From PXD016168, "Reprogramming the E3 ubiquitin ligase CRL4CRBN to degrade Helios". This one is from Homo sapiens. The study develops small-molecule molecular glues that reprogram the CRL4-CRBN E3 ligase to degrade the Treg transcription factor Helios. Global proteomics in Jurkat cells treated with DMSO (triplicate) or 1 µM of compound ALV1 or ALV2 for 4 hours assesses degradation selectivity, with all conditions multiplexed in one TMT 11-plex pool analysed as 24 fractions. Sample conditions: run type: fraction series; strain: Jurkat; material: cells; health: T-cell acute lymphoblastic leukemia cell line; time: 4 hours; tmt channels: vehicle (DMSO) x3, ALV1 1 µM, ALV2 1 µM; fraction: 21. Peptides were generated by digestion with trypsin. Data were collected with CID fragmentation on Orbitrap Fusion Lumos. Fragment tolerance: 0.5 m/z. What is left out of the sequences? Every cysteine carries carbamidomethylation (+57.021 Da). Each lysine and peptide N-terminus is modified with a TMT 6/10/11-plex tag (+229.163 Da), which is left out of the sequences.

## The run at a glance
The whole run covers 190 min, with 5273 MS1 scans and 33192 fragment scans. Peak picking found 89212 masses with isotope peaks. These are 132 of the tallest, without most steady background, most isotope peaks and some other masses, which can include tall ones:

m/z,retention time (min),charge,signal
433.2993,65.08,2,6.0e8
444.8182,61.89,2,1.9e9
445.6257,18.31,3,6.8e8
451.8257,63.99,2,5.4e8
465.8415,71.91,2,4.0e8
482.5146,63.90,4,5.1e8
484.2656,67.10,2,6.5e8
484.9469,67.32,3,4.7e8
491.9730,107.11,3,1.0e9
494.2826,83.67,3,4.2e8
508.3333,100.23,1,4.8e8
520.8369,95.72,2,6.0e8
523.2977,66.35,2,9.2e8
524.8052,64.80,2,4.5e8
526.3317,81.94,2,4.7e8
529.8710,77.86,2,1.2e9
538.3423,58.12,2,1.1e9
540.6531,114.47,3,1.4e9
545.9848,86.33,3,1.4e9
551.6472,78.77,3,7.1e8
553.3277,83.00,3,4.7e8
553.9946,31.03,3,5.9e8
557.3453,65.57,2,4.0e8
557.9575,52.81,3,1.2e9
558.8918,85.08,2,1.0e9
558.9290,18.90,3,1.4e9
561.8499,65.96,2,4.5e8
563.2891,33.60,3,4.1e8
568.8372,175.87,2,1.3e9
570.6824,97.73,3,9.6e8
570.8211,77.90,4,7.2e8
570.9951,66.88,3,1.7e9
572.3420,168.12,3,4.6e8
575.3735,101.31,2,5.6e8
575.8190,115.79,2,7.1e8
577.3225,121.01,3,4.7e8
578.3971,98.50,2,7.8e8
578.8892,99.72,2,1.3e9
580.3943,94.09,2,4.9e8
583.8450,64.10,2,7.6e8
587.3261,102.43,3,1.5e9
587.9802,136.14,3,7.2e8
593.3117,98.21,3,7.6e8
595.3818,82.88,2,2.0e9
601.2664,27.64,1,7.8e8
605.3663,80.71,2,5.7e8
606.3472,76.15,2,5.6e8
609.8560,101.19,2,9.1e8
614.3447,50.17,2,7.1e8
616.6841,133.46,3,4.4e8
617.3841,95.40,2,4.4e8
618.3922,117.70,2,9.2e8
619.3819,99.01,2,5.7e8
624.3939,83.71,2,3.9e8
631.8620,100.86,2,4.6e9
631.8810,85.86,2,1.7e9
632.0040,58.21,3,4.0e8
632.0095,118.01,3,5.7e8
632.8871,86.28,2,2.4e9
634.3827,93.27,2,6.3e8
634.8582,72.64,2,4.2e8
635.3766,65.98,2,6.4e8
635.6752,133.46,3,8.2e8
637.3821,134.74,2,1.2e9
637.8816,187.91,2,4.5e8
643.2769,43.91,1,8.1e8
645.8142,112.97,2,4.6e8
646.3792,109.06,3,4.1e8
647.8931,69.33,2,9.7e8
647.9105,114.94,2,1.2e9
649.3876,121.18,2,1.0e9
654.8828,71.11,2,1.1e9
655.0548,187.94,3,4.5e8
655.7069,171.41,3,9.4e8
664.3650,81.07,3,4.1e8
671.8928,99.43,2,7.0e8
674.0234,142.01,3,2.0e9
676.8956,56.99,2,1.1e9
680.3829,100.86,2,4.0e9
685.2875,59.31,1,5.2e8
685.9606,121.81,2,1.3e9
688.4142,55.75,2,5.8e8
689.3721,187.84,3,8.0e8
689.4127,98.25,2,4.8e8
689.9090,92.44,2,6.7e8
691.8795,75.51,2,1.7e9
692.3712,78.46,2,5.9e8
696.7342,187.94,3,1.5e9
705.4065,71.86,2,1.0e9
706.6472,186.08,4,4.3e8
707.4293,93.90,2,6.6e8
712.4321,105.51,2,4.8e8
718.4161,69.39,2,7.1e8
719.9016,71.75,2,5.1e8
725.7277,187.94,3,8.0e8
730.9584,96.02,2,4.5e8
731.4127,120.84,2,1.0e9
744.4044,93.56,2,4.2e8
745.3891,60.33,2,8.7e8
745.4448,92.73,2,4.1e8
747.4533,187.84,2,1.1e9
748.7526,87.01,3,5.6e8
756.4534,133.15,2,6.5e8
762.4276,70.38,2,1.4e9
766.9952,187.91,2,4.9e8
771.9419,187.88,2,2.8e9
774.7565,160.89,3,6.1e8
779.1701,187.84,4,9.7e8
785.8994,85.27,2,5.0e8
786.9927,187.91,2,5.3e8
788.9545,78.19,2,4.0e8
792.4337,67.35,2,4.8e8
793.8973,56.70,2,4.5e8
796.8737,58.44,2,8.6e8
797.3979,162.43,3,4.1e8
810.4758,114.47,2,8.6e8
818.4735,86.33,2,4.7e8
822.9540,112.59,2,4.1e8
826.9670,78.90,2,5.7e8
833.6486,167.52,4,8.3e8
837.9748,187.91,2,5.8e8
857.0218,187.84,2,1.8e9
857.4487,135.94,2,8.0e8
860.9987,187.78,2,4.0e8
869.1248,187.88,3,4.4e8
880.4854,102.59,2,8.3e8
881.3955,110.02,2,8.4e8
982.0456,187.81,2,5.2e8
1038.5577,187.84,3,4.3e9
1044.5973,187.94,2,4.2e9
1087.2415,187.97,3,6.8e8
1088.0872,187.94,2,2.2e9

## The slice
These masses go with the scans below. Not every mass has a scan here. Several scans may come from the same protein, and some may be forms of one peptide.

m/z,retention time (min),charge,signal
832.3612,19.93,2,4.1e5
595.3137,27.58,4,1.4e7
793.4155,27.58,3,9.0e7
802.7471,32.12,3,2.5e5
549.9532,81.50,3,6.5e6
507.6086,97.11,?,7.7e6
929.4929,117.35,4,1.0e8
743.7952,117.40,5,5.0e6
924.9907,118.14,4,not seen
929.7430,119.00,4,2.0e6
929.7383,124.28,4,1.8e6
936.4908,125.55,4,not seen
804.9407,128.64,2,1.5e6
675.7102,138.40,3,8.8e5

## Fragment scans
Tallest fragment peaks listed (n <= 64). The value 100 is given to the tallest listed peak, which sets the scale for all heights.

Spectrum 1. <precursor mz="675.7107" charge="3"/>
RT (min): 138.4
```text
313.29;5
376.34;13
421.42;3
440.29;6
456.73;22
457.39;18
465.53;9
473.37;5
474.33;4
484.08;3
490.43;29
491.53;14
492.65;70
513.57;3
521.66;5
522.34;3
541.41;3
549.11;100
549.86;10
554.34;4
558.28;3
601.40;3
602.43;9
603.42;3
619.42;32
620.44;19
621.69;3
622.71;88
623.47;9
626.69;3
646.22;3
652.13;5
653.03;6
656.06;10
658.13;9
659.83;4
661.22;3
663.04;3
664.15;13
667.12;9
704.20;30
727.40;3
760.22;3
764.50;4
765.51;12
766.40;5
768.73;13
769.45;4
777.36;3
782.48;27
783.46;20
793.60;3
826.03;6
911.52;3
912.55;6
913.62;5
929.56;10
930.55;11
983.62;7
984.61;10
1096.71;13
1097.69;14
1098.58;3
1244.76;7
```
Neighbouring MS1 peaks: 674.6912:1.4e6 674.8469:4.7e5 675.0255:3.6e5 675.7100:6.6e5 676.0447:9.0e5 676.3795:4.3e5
What each peak is: y1 = 376.34, y2 = 490.43, y3 = 619.42, y4 = 782.48, y5 = 929.56, y5 2+ = 465.53, b5 = 727.40, b7 2+ = 456.73, b8 = 983.62, b8 2+ = 492.65, b9 = 1096.71, b9 2+ = 549.11, b10 2+ = 622.71, b11 2+ = 704.20, b12 2+ = 768.73, y2-NH3 = 473.37, y3-H2O = 601.40, y3-NH3 = 602.43, y4-H2O = 764.50, y4-NH3 = 765.51, y5-H2O = 911.52, y3-NH3 M+1 = 603.42, y4-NH3 M+1 = 766.40
Call: AQQGLNAALFYENK
Match confidence: confident, 99%
From: Eukaryotic translation initiation factor 5B (EIF5B, O60841)

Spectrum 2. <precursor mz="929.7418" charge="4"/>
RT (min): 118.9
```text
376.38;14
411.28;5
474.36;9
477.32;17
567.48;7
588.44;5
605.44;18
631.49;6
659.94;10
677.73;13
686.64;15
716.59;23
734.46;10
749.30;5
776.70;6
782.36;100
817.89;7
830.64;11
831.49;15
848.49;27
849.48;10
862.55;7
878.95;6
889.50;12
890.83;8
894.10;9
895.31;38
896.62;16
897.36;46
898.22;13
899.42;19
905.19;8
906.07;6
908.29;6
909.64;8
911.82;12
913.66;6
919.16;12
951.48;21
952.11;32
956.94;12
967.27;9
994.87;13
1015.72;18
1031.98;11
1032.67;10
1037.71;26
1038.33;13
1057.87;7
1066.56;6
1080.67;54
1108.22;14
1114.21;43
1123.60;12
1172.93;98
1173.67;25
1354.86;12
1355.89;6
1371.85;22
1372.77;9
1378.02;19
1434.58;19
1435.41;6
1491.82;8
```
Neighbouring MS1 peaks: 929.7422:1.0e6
What each peak is: y1 = 376.38, y2 = 477.32, y4 = 734.46, y5 = 848.49, y7 = 1032.67, y10 = 1371.85, y10 2+ = 686.64, y14 2+ = 878.95, b6 2+ = 474.36, b8 2+ = 567.48, b10 2+ = 631.49, b11 2+ = 659.94, b12 2+ = 716.59, b15 2+ = 895.31, b16 2+ = 952.11, b19 2+ = 1066.56, b20 2+ = 1123.60, b21 2+ = 1172.93, b21 3+ = 782.36, b26 3+ = 956.94, b27 2+ = 1491.82, b29 3+ = 1080.67, b30 3+ = 1114.21, y3-NH3 = 588.44, y10-NH3 = 1354.86, y3 or b3 = 605.44, y5-NH3 or b14 2+ = 831.49, y5 M+1 = 849.48, y10-NH3 M+1 = 1355.89, y10 M+1 = 1372.77
Call: HTHVQDGEAGGITQ(+0.98)QIGATNVPLEAINEQTK
Match confidence: possible, 45%
Next best: HTHVQDGEAGGITQQ(+0.98)IGATNVPLEAINEQTK, unlikely, 30%; HTHVQDGEAGGITQQIGATNVPLEAINEQTK via the M+1 peak, unlikely, 10%; HTHVQ(+0.98)DGEAGGITQQIGATNVPLEAINEQTK, unlikely, 5%
From: Eukaryotic translation initiation factor 5B (EIF5B, O60841)

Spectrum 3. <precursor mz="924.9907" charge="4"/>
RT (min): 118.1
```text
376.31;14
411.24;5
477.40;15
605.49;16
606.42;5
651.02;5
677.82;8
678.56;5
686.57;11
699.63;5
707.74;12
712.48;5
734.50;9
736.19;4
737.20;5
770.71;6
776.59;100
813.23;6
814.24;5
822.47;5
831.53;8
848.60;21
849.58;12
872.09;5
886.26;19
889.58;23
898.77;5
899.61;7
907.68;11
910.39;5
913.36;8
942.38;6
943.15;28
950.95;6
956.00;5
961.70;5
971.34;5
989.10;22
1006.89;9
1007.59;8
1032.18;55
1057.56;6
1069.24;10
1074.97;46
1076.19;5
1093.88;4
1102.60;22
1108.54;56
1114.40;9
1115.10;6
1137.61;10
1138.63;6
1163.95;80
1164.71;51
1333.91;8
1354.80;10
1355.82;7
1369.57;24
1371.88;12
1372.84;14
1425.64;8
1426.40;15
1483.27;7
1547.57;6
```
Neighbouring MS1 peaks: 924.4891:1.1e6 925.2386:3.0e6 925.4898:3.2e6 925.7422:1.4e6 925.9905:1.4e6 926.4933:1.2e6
What each peak is: y1 = 376.31, y2 = 477.40, y3 = 605.49, y4 = 734.50, y5 = 848.60, y6 = 961.70, y10 = 1371.88, y11 2+ = 736.19, y15 2+ = 907.68, b11 2+ = 651.02, b12 2+ = 707.74, b15 2+ = 886.26, b17 2+ = 971.34, b18 2+ = 1006.89, b20 2+ = 1114.40, b21 2+ = 1163.95, b24 3+ = 889.58, y5-NH3 = 831.53, y10-NH3 = 1354.80, y15-H2O 2+ = 898.77, y10 2+ or b4-H2O = 686.57, y3 M+1 = 606.42, y5 M+1 = 849.58, y10-NH3 M+1 = 1355.82
Call: HTHVQD(-18.01)GEAGGITQQIGATNVPLEAINEQTK
Match confidence: possible, 40%
Next best: HT(-18.01)HVQDGEAGGITQQIGATNVPLEAINEQTK, unlikely, 20%; HTHVQDGE(-18.01)AGGITQQIGATNVPLEAINEQTK, unlikely, 20%
From: Eukaryotic translation initiation factor 5B (EIF5B, O60841), if the peptide is right

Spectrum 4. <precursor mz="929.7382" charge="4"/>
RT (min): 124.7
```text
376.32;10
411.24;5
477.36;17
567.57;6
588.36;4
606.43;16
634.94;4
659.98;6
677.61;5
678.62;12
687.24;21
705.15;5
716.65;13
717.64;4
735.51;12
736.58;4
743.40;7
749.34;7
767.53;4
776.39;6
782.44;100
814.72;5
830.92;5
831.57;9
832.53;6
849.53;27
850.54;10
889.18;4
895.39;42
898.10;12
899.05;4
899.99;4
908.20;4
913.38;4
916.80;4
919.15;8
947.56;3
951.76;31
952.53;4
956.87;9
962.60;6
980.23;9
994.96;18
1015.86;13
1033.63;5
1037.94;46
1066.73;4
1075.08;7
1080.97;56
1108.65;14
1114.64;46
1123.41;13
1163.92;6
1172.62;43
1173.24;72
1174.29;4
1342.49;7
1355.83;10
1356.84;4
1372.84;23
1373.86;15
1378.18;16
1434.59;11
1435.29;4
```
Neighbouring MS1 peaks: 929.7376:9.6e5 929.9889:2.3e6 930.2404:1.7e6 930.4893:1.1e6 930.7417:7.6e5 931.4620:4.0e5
What each peak is: y1 = 376.32, y2 = 477.36, y3 = 606.43, y4 = 735.51, y5 = 849.53, y6 = 962.60, y7 = 1033.63, y10 = 1372.84, y10 2+ = 687.24, y15 2+ = 908.20, b6 = 947.56, b8 2+ = 567.57, b11 2+ = 659.98, b12 2+ = 716.65, b16 2+ = 951.76, b17 2+ = 980.23, b18 2+ = 1015.86, b20 2+ = 1123.41, b21 2+ = 1172.62, b21 3+ = 782.44, b24 2+ = 1342.49, b25 2+ = 1378.18, b26 2+ = 1434.59, b26 3+ = 956.87, b27 3+ = 994.96, b28 3+ = 1037.94, b29 3+ = 1080.97, y10-NH3 = 1355.83, b15 2+ or b24 3+ = 895.39, y5 M+1 = 850.54, y10 M+1 = 1373.86
Call: HTHVQDGEAGGITQQIGATNVPLEAINEQ(+0.98)TK
Match confidence: confident, 98%
From: Eukaryotic translation initiation factor 5B (EIF5B, O60841)

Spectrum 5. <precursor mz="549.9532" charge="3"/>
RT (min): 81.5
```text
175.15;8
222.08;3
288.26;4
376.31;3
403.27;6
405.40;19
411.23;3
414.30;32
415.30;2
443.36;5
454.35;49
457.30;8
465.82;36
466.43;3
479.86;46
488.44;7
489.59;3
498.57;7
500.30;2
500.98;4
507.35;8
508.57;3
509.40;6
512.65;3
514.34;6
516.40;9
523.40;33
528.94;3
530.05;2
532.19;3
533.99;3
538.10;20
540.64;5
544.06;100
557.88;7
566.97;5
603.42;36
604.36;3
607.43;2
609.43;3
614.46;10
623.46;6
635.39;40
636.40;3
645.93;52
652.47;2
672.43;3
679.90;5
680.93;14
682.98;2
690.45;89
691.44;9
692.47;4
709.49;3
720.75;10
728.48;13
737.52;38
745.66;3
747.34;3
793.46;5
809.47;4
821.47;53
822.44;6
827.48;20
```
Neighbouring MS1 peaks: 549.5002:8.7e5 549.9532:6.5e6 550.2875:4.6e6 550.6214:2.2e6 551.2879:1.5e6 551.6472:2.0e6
What each peak is: y1 = 175.15, y4 = 516.40, y5 = 603.42, y6 = 690.45, y7 = 827.48, y7 2+ = 414.30, y8 2+ = 507.35, y10 2+ = 609.43, b3 = 488.44, b4 = 635.39, b5 = 821.47, b6 2+ = 479.86, b7 2+ = 523.40, b8 2+ = 566.97, b9 2+ = 623.46, b10 2+ = 679.90, b11 2+ = 737.52, y7-H2O 2+ = 405.40, b9-H2O 2+ = 614.46, b11-H2O 2+ = 728.48, p-H2O 3+ = 544.06, b3 M+1 = 489.59, y5 M+1 = 604.36, b4 M+1 = 636.40, y6 M+1 = 691.44, b5 M+1 = 822.44
Call: NSGFWHSSLIDR
Match confidence: confident, 99%
From: Torsin-1A (TOR1A, O14656)

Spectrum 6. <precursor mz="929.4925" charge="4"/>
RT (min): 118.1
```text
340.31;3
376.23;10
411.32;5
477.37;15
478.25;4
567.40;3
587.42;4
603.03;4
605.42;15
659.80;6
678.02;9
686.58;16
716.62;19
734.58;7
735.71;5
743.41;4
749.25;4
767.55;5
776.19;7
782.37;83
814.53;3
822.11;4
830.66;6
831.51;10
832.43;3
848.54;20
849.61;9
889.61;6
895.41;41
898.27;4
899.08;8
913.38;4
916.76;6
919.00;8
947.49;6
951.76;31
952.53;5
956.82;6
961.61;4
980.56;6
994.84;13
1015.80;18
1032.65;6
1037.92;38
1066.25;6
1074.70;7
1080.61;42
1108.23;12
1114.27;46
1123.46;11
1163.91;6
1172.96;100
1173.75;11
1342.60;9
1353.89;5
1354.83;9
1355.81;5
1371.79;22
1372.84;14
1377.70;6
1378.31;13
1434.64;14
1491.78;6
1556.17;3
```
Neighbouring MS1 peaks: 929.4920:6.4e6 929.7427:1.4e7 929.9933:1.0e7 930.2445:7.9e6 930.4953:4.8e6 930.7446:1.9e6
Relative to scan 4, this peptide measures about 0.98 Da lighter. The peaks in common include that scan's b24 2+, b25 2+, b26 2+, b27 3+, b28 3+, b29 3+, y1 and y2.
What each peak is: y1 = 376.23, y2 = 477.37, y3 = 605.42, y4 = 734.58, y5 = 848.54, y6 = 961.61, y7 = 1032.65, y10 = 1371.79, y10 2+ = 686.58, b6 = 947.49, b8 2+ = 567.40, b9 2+ = 603.03, b11 2+ = 659.80, b12 2+ = 716.62, b16 2+ = 951.76, b18 2+ = 1015.80, b19 2+ = 1066.25, b20 2+ = 1123.46, b21 2+ = 1172.96, b21 3+ = 782.37, b24 2+ = 1342.60, b25 2+ = 1377.70, b26 2+ = 1434.64, b27 3+ = 994.84, b28 3+ = 1037.92, b29 3+ = 1080.61, y5-NH3 = 831.51, y10-H2O = 1353.89, y10-NH3 = 1354.83, b5-H2O = 814.53, b15 2+ or b24 3+ = 895.41, b30 3+ or b20-H2O 2+ = 1114.27, y2 M+1 = 478.25, y5 M+1 = 849.61, y10-NH3 M+1 = 1355.81, y10 M+1 = 1372.84
Call: HTHVQDGEAGGITQQIGATNVPLEAINEQTK
Match confidence: confident, 99%
From: Eukaryotic translation initiation factor 5B (EIF5B, O60841)

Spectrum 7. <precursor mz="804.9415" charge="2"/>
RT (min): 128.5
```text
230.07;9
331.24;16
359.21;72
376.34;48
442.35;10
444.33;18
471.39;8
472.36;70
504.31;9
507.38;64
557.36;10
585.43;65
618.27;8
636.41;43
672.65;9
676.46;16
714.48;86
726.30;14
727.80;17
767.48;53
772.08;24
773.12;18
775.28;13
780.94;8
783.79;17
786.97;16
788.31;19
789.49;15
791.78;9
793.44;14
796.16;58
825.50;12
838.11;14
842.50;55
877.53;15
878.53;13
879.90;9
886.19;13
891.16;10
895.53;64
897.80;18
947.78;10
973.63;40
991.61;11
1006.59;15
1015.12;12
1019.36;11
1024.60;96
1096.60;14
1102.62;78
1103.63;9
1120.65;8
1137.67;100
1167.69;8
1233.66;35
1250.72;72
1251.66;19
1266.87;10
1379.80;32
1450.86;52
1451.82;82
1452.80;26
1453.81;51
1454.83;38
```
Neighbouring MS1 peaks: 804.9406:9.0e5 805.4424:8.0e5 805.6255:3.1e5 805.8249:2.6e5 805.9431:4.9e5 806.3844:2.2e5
What each peak is: y1 = 376.34, y2 = 507.38, y3 = 636.41, y4 = 767.48, y5 = 895.53, y6 = 1024.60, y7 = 1137.67, y8 = 1250.72, b1 = 359.21, b2 = 472.36, b3 = 585.43, b4 = 714.48, b5 = 842.50, b6 = 973.63, b7 = 1102.62, b8 = 1233.66, y5-H2O = 877.53, y6-H2O = 1006.59, y7-NH3 = 1120.65, b5-NH3 = 825.50, a1 = 331.24, a2 = 444.33, a3 = 557.36, p-H2O 2+ = 796.16, b7 M+1 = 1103.63, y8 M+1 = 1251.66
Call: EIIEQMEMK
Match confidence: confident, 99%
From: Exocyst complex component 5 (EXOC5, O00471)

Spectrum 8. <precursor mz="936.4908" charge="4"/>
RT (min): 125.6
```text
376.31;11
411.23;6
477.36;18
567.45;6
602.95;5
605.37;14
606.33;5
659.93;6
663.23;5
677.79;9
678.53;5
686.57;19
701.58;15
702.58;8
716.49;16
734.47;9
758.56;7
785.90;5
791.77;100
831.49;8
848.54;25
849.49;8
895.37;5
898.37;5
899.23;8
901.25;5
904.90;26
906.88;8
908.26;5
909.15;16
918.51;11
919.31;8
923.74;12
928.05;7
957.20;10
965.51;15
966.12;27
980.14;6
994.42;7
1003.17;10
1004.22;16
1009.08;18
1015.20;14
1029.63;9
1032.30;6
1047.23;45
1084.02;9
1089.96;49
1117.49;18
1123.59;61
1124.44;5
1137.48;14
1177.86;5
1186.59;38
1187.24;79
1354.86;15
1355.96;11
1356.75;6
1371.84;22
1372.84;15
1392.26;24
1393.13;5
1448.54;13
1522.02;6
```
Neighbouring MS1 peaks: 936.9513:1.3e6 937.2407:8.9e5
Against scan 6, the neutral mass is about 27.99 Da heavier. Shared peaks include that scan's b8 2+, b9 2+, b11 2+, y1, y2, y4, y5 and y10. Shifted by that mass, divided by the ion's charge: scan 6's b16 2+ to 965.51, b18 2+ to 1029.63, b20 2+ to 1137.48, b21 3+ to 791.77, b26 2+ to 1448.54.
What each peak is: y1 = 376.31, y2 = 477.36, y4 = 734.47, y5 = 848.54, y10 = 1371.84, b8 2+ = 567.45, b9 2+ = 602.95, b11 2+ = 659.93, b15 2+ = 909.15, b16 2+ = 965.51, b18 2+ = 1029.63, b20 2+ = 1137.48, b21 3+ = 791.77, b26 2+ = 1448.54, b27 3+ = 1004.22, b28 3+ = 1047.23, b29 3+ = 1089.96, b30 3+ = 1123.59, y5-NH3 = 831.49, y10-NH3 = 1354.86, y3 or b3 = 605.37, y4-H2O or b12 2+ = 716.49, b21 2+ or b9-H2O = 1186.59, y5 M+1 = 849.49, y10-NH3 M+1 = 1355.96, y10 M+1 = 1372.84
Call: HTHVQDGEAGGIT(+27.99)QQIGATNVPLEAINEQTK
Match confidence: likely, 80%
From: Eukaryotic translation initiation factor 5B (EIF5B, O60841), if the peptide is right

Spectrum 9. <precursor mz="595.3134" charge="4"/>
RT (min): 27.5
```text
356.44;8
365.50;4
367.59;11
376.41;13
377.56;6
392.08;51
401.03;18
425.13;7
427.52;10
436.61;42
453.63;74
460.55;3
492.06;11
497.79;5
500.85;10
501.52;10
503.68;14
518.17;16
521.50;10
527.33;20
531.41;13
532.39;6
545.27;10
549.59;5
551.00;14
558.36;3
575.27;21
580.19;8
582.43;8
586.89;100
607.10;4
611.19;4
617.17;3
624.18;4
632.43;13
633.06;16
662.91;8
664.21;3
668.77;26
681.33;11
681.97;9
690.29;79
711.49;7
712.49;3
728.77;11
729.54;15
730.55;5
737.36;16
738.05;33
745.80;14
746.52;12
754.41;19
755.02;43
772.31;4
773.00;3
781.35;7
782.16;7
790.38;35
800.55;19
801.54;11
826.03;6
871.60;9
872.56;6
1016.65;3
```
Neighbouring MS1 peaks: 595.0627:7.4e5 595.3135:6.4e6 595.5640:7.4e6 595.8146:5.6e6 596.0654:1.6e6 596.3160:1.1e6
What each peak is: y1 = 376.41, y2 2+ = 367.59, y4 2+ = 453.63, y5 2+ = 518.17, y7 2+ = 632.43, y8 2+ = 690.29, y9 2+ = 754.41, y10 2+ = 790.38, y10 3+ = 527.33, y11 3+ = 551.00, b3 = 531.41, b5 = 729.54, b6 = 800.55, b7 = 871.60, b7 2+ = 436.61, b8 2+ = 500.85, b9 2+ = 558.36, b12 2+ = 737.36, y5-H2O = 1016.65, b5-H2O = 711.49, b8-H2O 2+ = 492.06, b3 M+1 = 532.39, b5-H2O M+1 = 712.49, b5 M+1 = 730.55, b6 M+1 = 801.54, b7 M+1 = 872.56
Call: AETPTAAEDDNEGDKK
Match confidence: confident, 99%
From: Eukaryotic translation initiation factor 5B (EIF5B, O60841)

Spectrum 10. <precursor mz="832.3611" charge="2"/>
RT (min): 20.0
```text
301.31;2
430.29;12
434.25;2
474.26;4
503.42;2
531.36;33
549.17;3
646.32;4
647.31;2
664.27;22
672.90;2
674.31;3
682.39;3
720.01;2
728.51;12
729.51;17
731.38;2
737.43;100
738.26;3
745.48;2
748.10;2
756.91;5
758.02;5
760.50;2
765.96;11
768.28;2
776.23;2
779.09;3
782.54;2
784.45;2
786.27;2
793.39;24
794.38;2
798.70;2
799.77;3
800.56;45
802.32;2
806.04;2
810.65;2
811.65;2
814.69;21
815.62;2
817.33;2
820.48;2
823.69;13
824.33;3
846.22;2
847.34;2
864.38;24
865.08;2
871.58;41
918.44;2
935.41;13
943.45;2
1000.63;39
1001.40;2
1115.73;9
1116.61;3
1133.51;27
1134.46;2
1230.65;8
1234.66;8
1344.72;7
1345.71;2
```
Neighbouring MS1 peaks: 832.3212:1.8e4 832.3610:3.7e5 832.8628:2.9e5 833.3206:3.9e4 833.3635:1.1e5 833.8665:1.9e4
Relative to scan 9, the neutral mass is about 714.52 Da lighter. The peaks in common include that scan's b3, b5, b6 and b7.
What each peak is: y4 = 434.25, y5 = 549.17, y6 = 664.27, y7 = 793.39, y8 = 864.38, y9 = 935.41, y11 = 1133.51, y12 = 1234.66, b1 = 301.31, b2 = 430.29, b3 = 531.36, b5 = 729.51, b6 = 800.56, b7 = 871.58, b8 = 1000.63, b9 = 1115.73, b10 = 1230.65, b11 = 1344.72, y6-H2O = 646.32, y7-NH3 = 776.23, b6-H2O = 782.54, a3 = 503.42, p-H2O 2+ = 823.69, y7 M+1 = 794.38, b9 M+1 = 1116.61, y11 M+1 = 1134.46
Call: AETPTAAEDDNEGD
Match confidence: confident, 99%
From: Eukaryotic translation initiation factor 5B (EIF5B, O60841)

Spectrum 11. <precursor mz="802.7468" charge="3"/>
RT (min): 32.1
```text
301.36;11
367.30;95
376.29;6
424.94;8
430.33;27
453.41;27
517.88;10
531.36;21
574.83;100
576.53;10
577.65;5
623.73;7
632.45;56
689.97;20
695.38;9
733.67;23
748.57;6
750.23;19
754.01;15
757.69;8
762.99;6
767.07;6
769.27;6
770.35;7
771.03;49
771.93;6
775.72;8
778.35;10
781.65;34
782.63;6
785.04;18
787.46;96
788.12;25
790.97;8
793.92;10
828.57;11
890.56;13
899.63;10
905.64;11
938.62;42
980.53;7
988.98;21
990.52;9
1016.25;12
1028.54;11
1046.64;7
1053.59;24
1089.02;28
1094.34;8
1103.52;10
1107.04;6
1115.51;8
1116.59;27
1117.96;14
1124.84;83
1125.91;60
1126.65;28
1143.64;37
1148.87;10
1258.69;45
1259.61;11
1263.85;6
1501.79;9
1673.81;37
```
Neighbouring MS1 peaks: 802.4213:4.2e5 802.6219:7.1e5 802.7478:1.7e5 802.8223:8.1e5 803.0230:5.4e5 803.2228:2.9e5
Against scan 9, the neutral mass is about 27.99 Da heavier. Recurring here: scan 9's b3, y1, y2 2+, y4 2+, y5 2+, y7 2+ and y8 2+. Moved by the same mass: that scan's b6 to 828.57, b7 to 899.63.
What each peak is: y1 = 376.29, y2 = 733.67, y2 2+ = 367.30, y3 2+ = 424.94, y4 = 905.64, y4 2+ = 453.41, y5 2+ = 517.88, y6 = 1148.87, y6 2+ = 574.83, y7 = 1263.85, y7 2+ = 632.45, y8 2+ = 689.97, y13 2+ = 938.62, y14 2+ = 988.98, y15 2+ = 1053.59, b1 = 301.36, b2 = 430.33, b3 = 531.36, b6 = 828.57, b7 = 899.63, b8 = 1028.54, b9 = 1143.64, b10 = 1258.69, b12 = 1501.79, b14 = 1673.81, b15 2+ = 1016.25, b13-H2O 2+ = 771.03, b10 M+1 = 1259.61
Call: AETPT(+27.99)AAEDDNEGDKK
Match confidence: probable, 85%
From: Eukaryotic translation initiation factor 5B (EIF5B, O60841)

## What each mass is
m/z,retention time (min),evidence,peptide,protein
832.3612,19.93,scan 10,AETPTAAEDDNEGD,EIF5B
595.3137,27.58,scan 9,AETPTAAEDDNEGDKK,EIF5B
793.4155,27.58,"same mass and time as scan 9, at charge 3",AETPTAAEDDNEGDKK,EIF5B
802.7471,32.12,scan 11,AETPT(+27.99)AAEDDNEGDKK,EIF5B
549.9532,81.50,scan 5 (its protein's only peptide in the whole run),NSGFWHSSLIDR,TOR1A (rests on one peptide)
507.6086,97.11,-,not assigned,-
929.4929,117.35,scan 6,HTHVQDGEAGGITQQIGATNVPLEAINEQTK,EIF5B
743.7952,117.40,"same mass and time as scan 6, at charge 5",HTHVQDGEAGGITQQIGATNVPLEAINEQTK,EIF5B
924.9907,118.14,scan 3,HTHVQD(-18.01)GEAGGITQQIGATNVPLEAINEQTK (only a guess),"EIF5B, if the peptide is right"
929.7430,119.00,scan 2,HTHVQDGEAGGITQ(+0.98)QIGATNVPLEAINEQTK (modification uncertain),EIF5B
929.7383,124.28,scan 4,HTHVQDGEAGGITQQIGATNVPLEAINEQ(+0.98)TK,EIF5B
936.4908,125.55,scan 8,HTHVQDGEAGGIT(+27.99)QQIGATNVPLEAINEQTK (uncertain),"EIF5B, if the peptide is right"
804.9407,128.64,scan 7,EIIEQMEMK,EXOC5
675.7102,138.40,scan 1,AQQGLNAALFYENK,EIF5B

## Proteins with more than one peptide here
- Scans 1, 2, 4, 6, 9, 10 and 11: 4 peptides of Eukaryotic translation initiation factor 5B (EIF5B, O60841). These scans cover residues 299-314, 653-683 and 799-812 of its 1220 residues. Scans 3 and 8 may belong here too.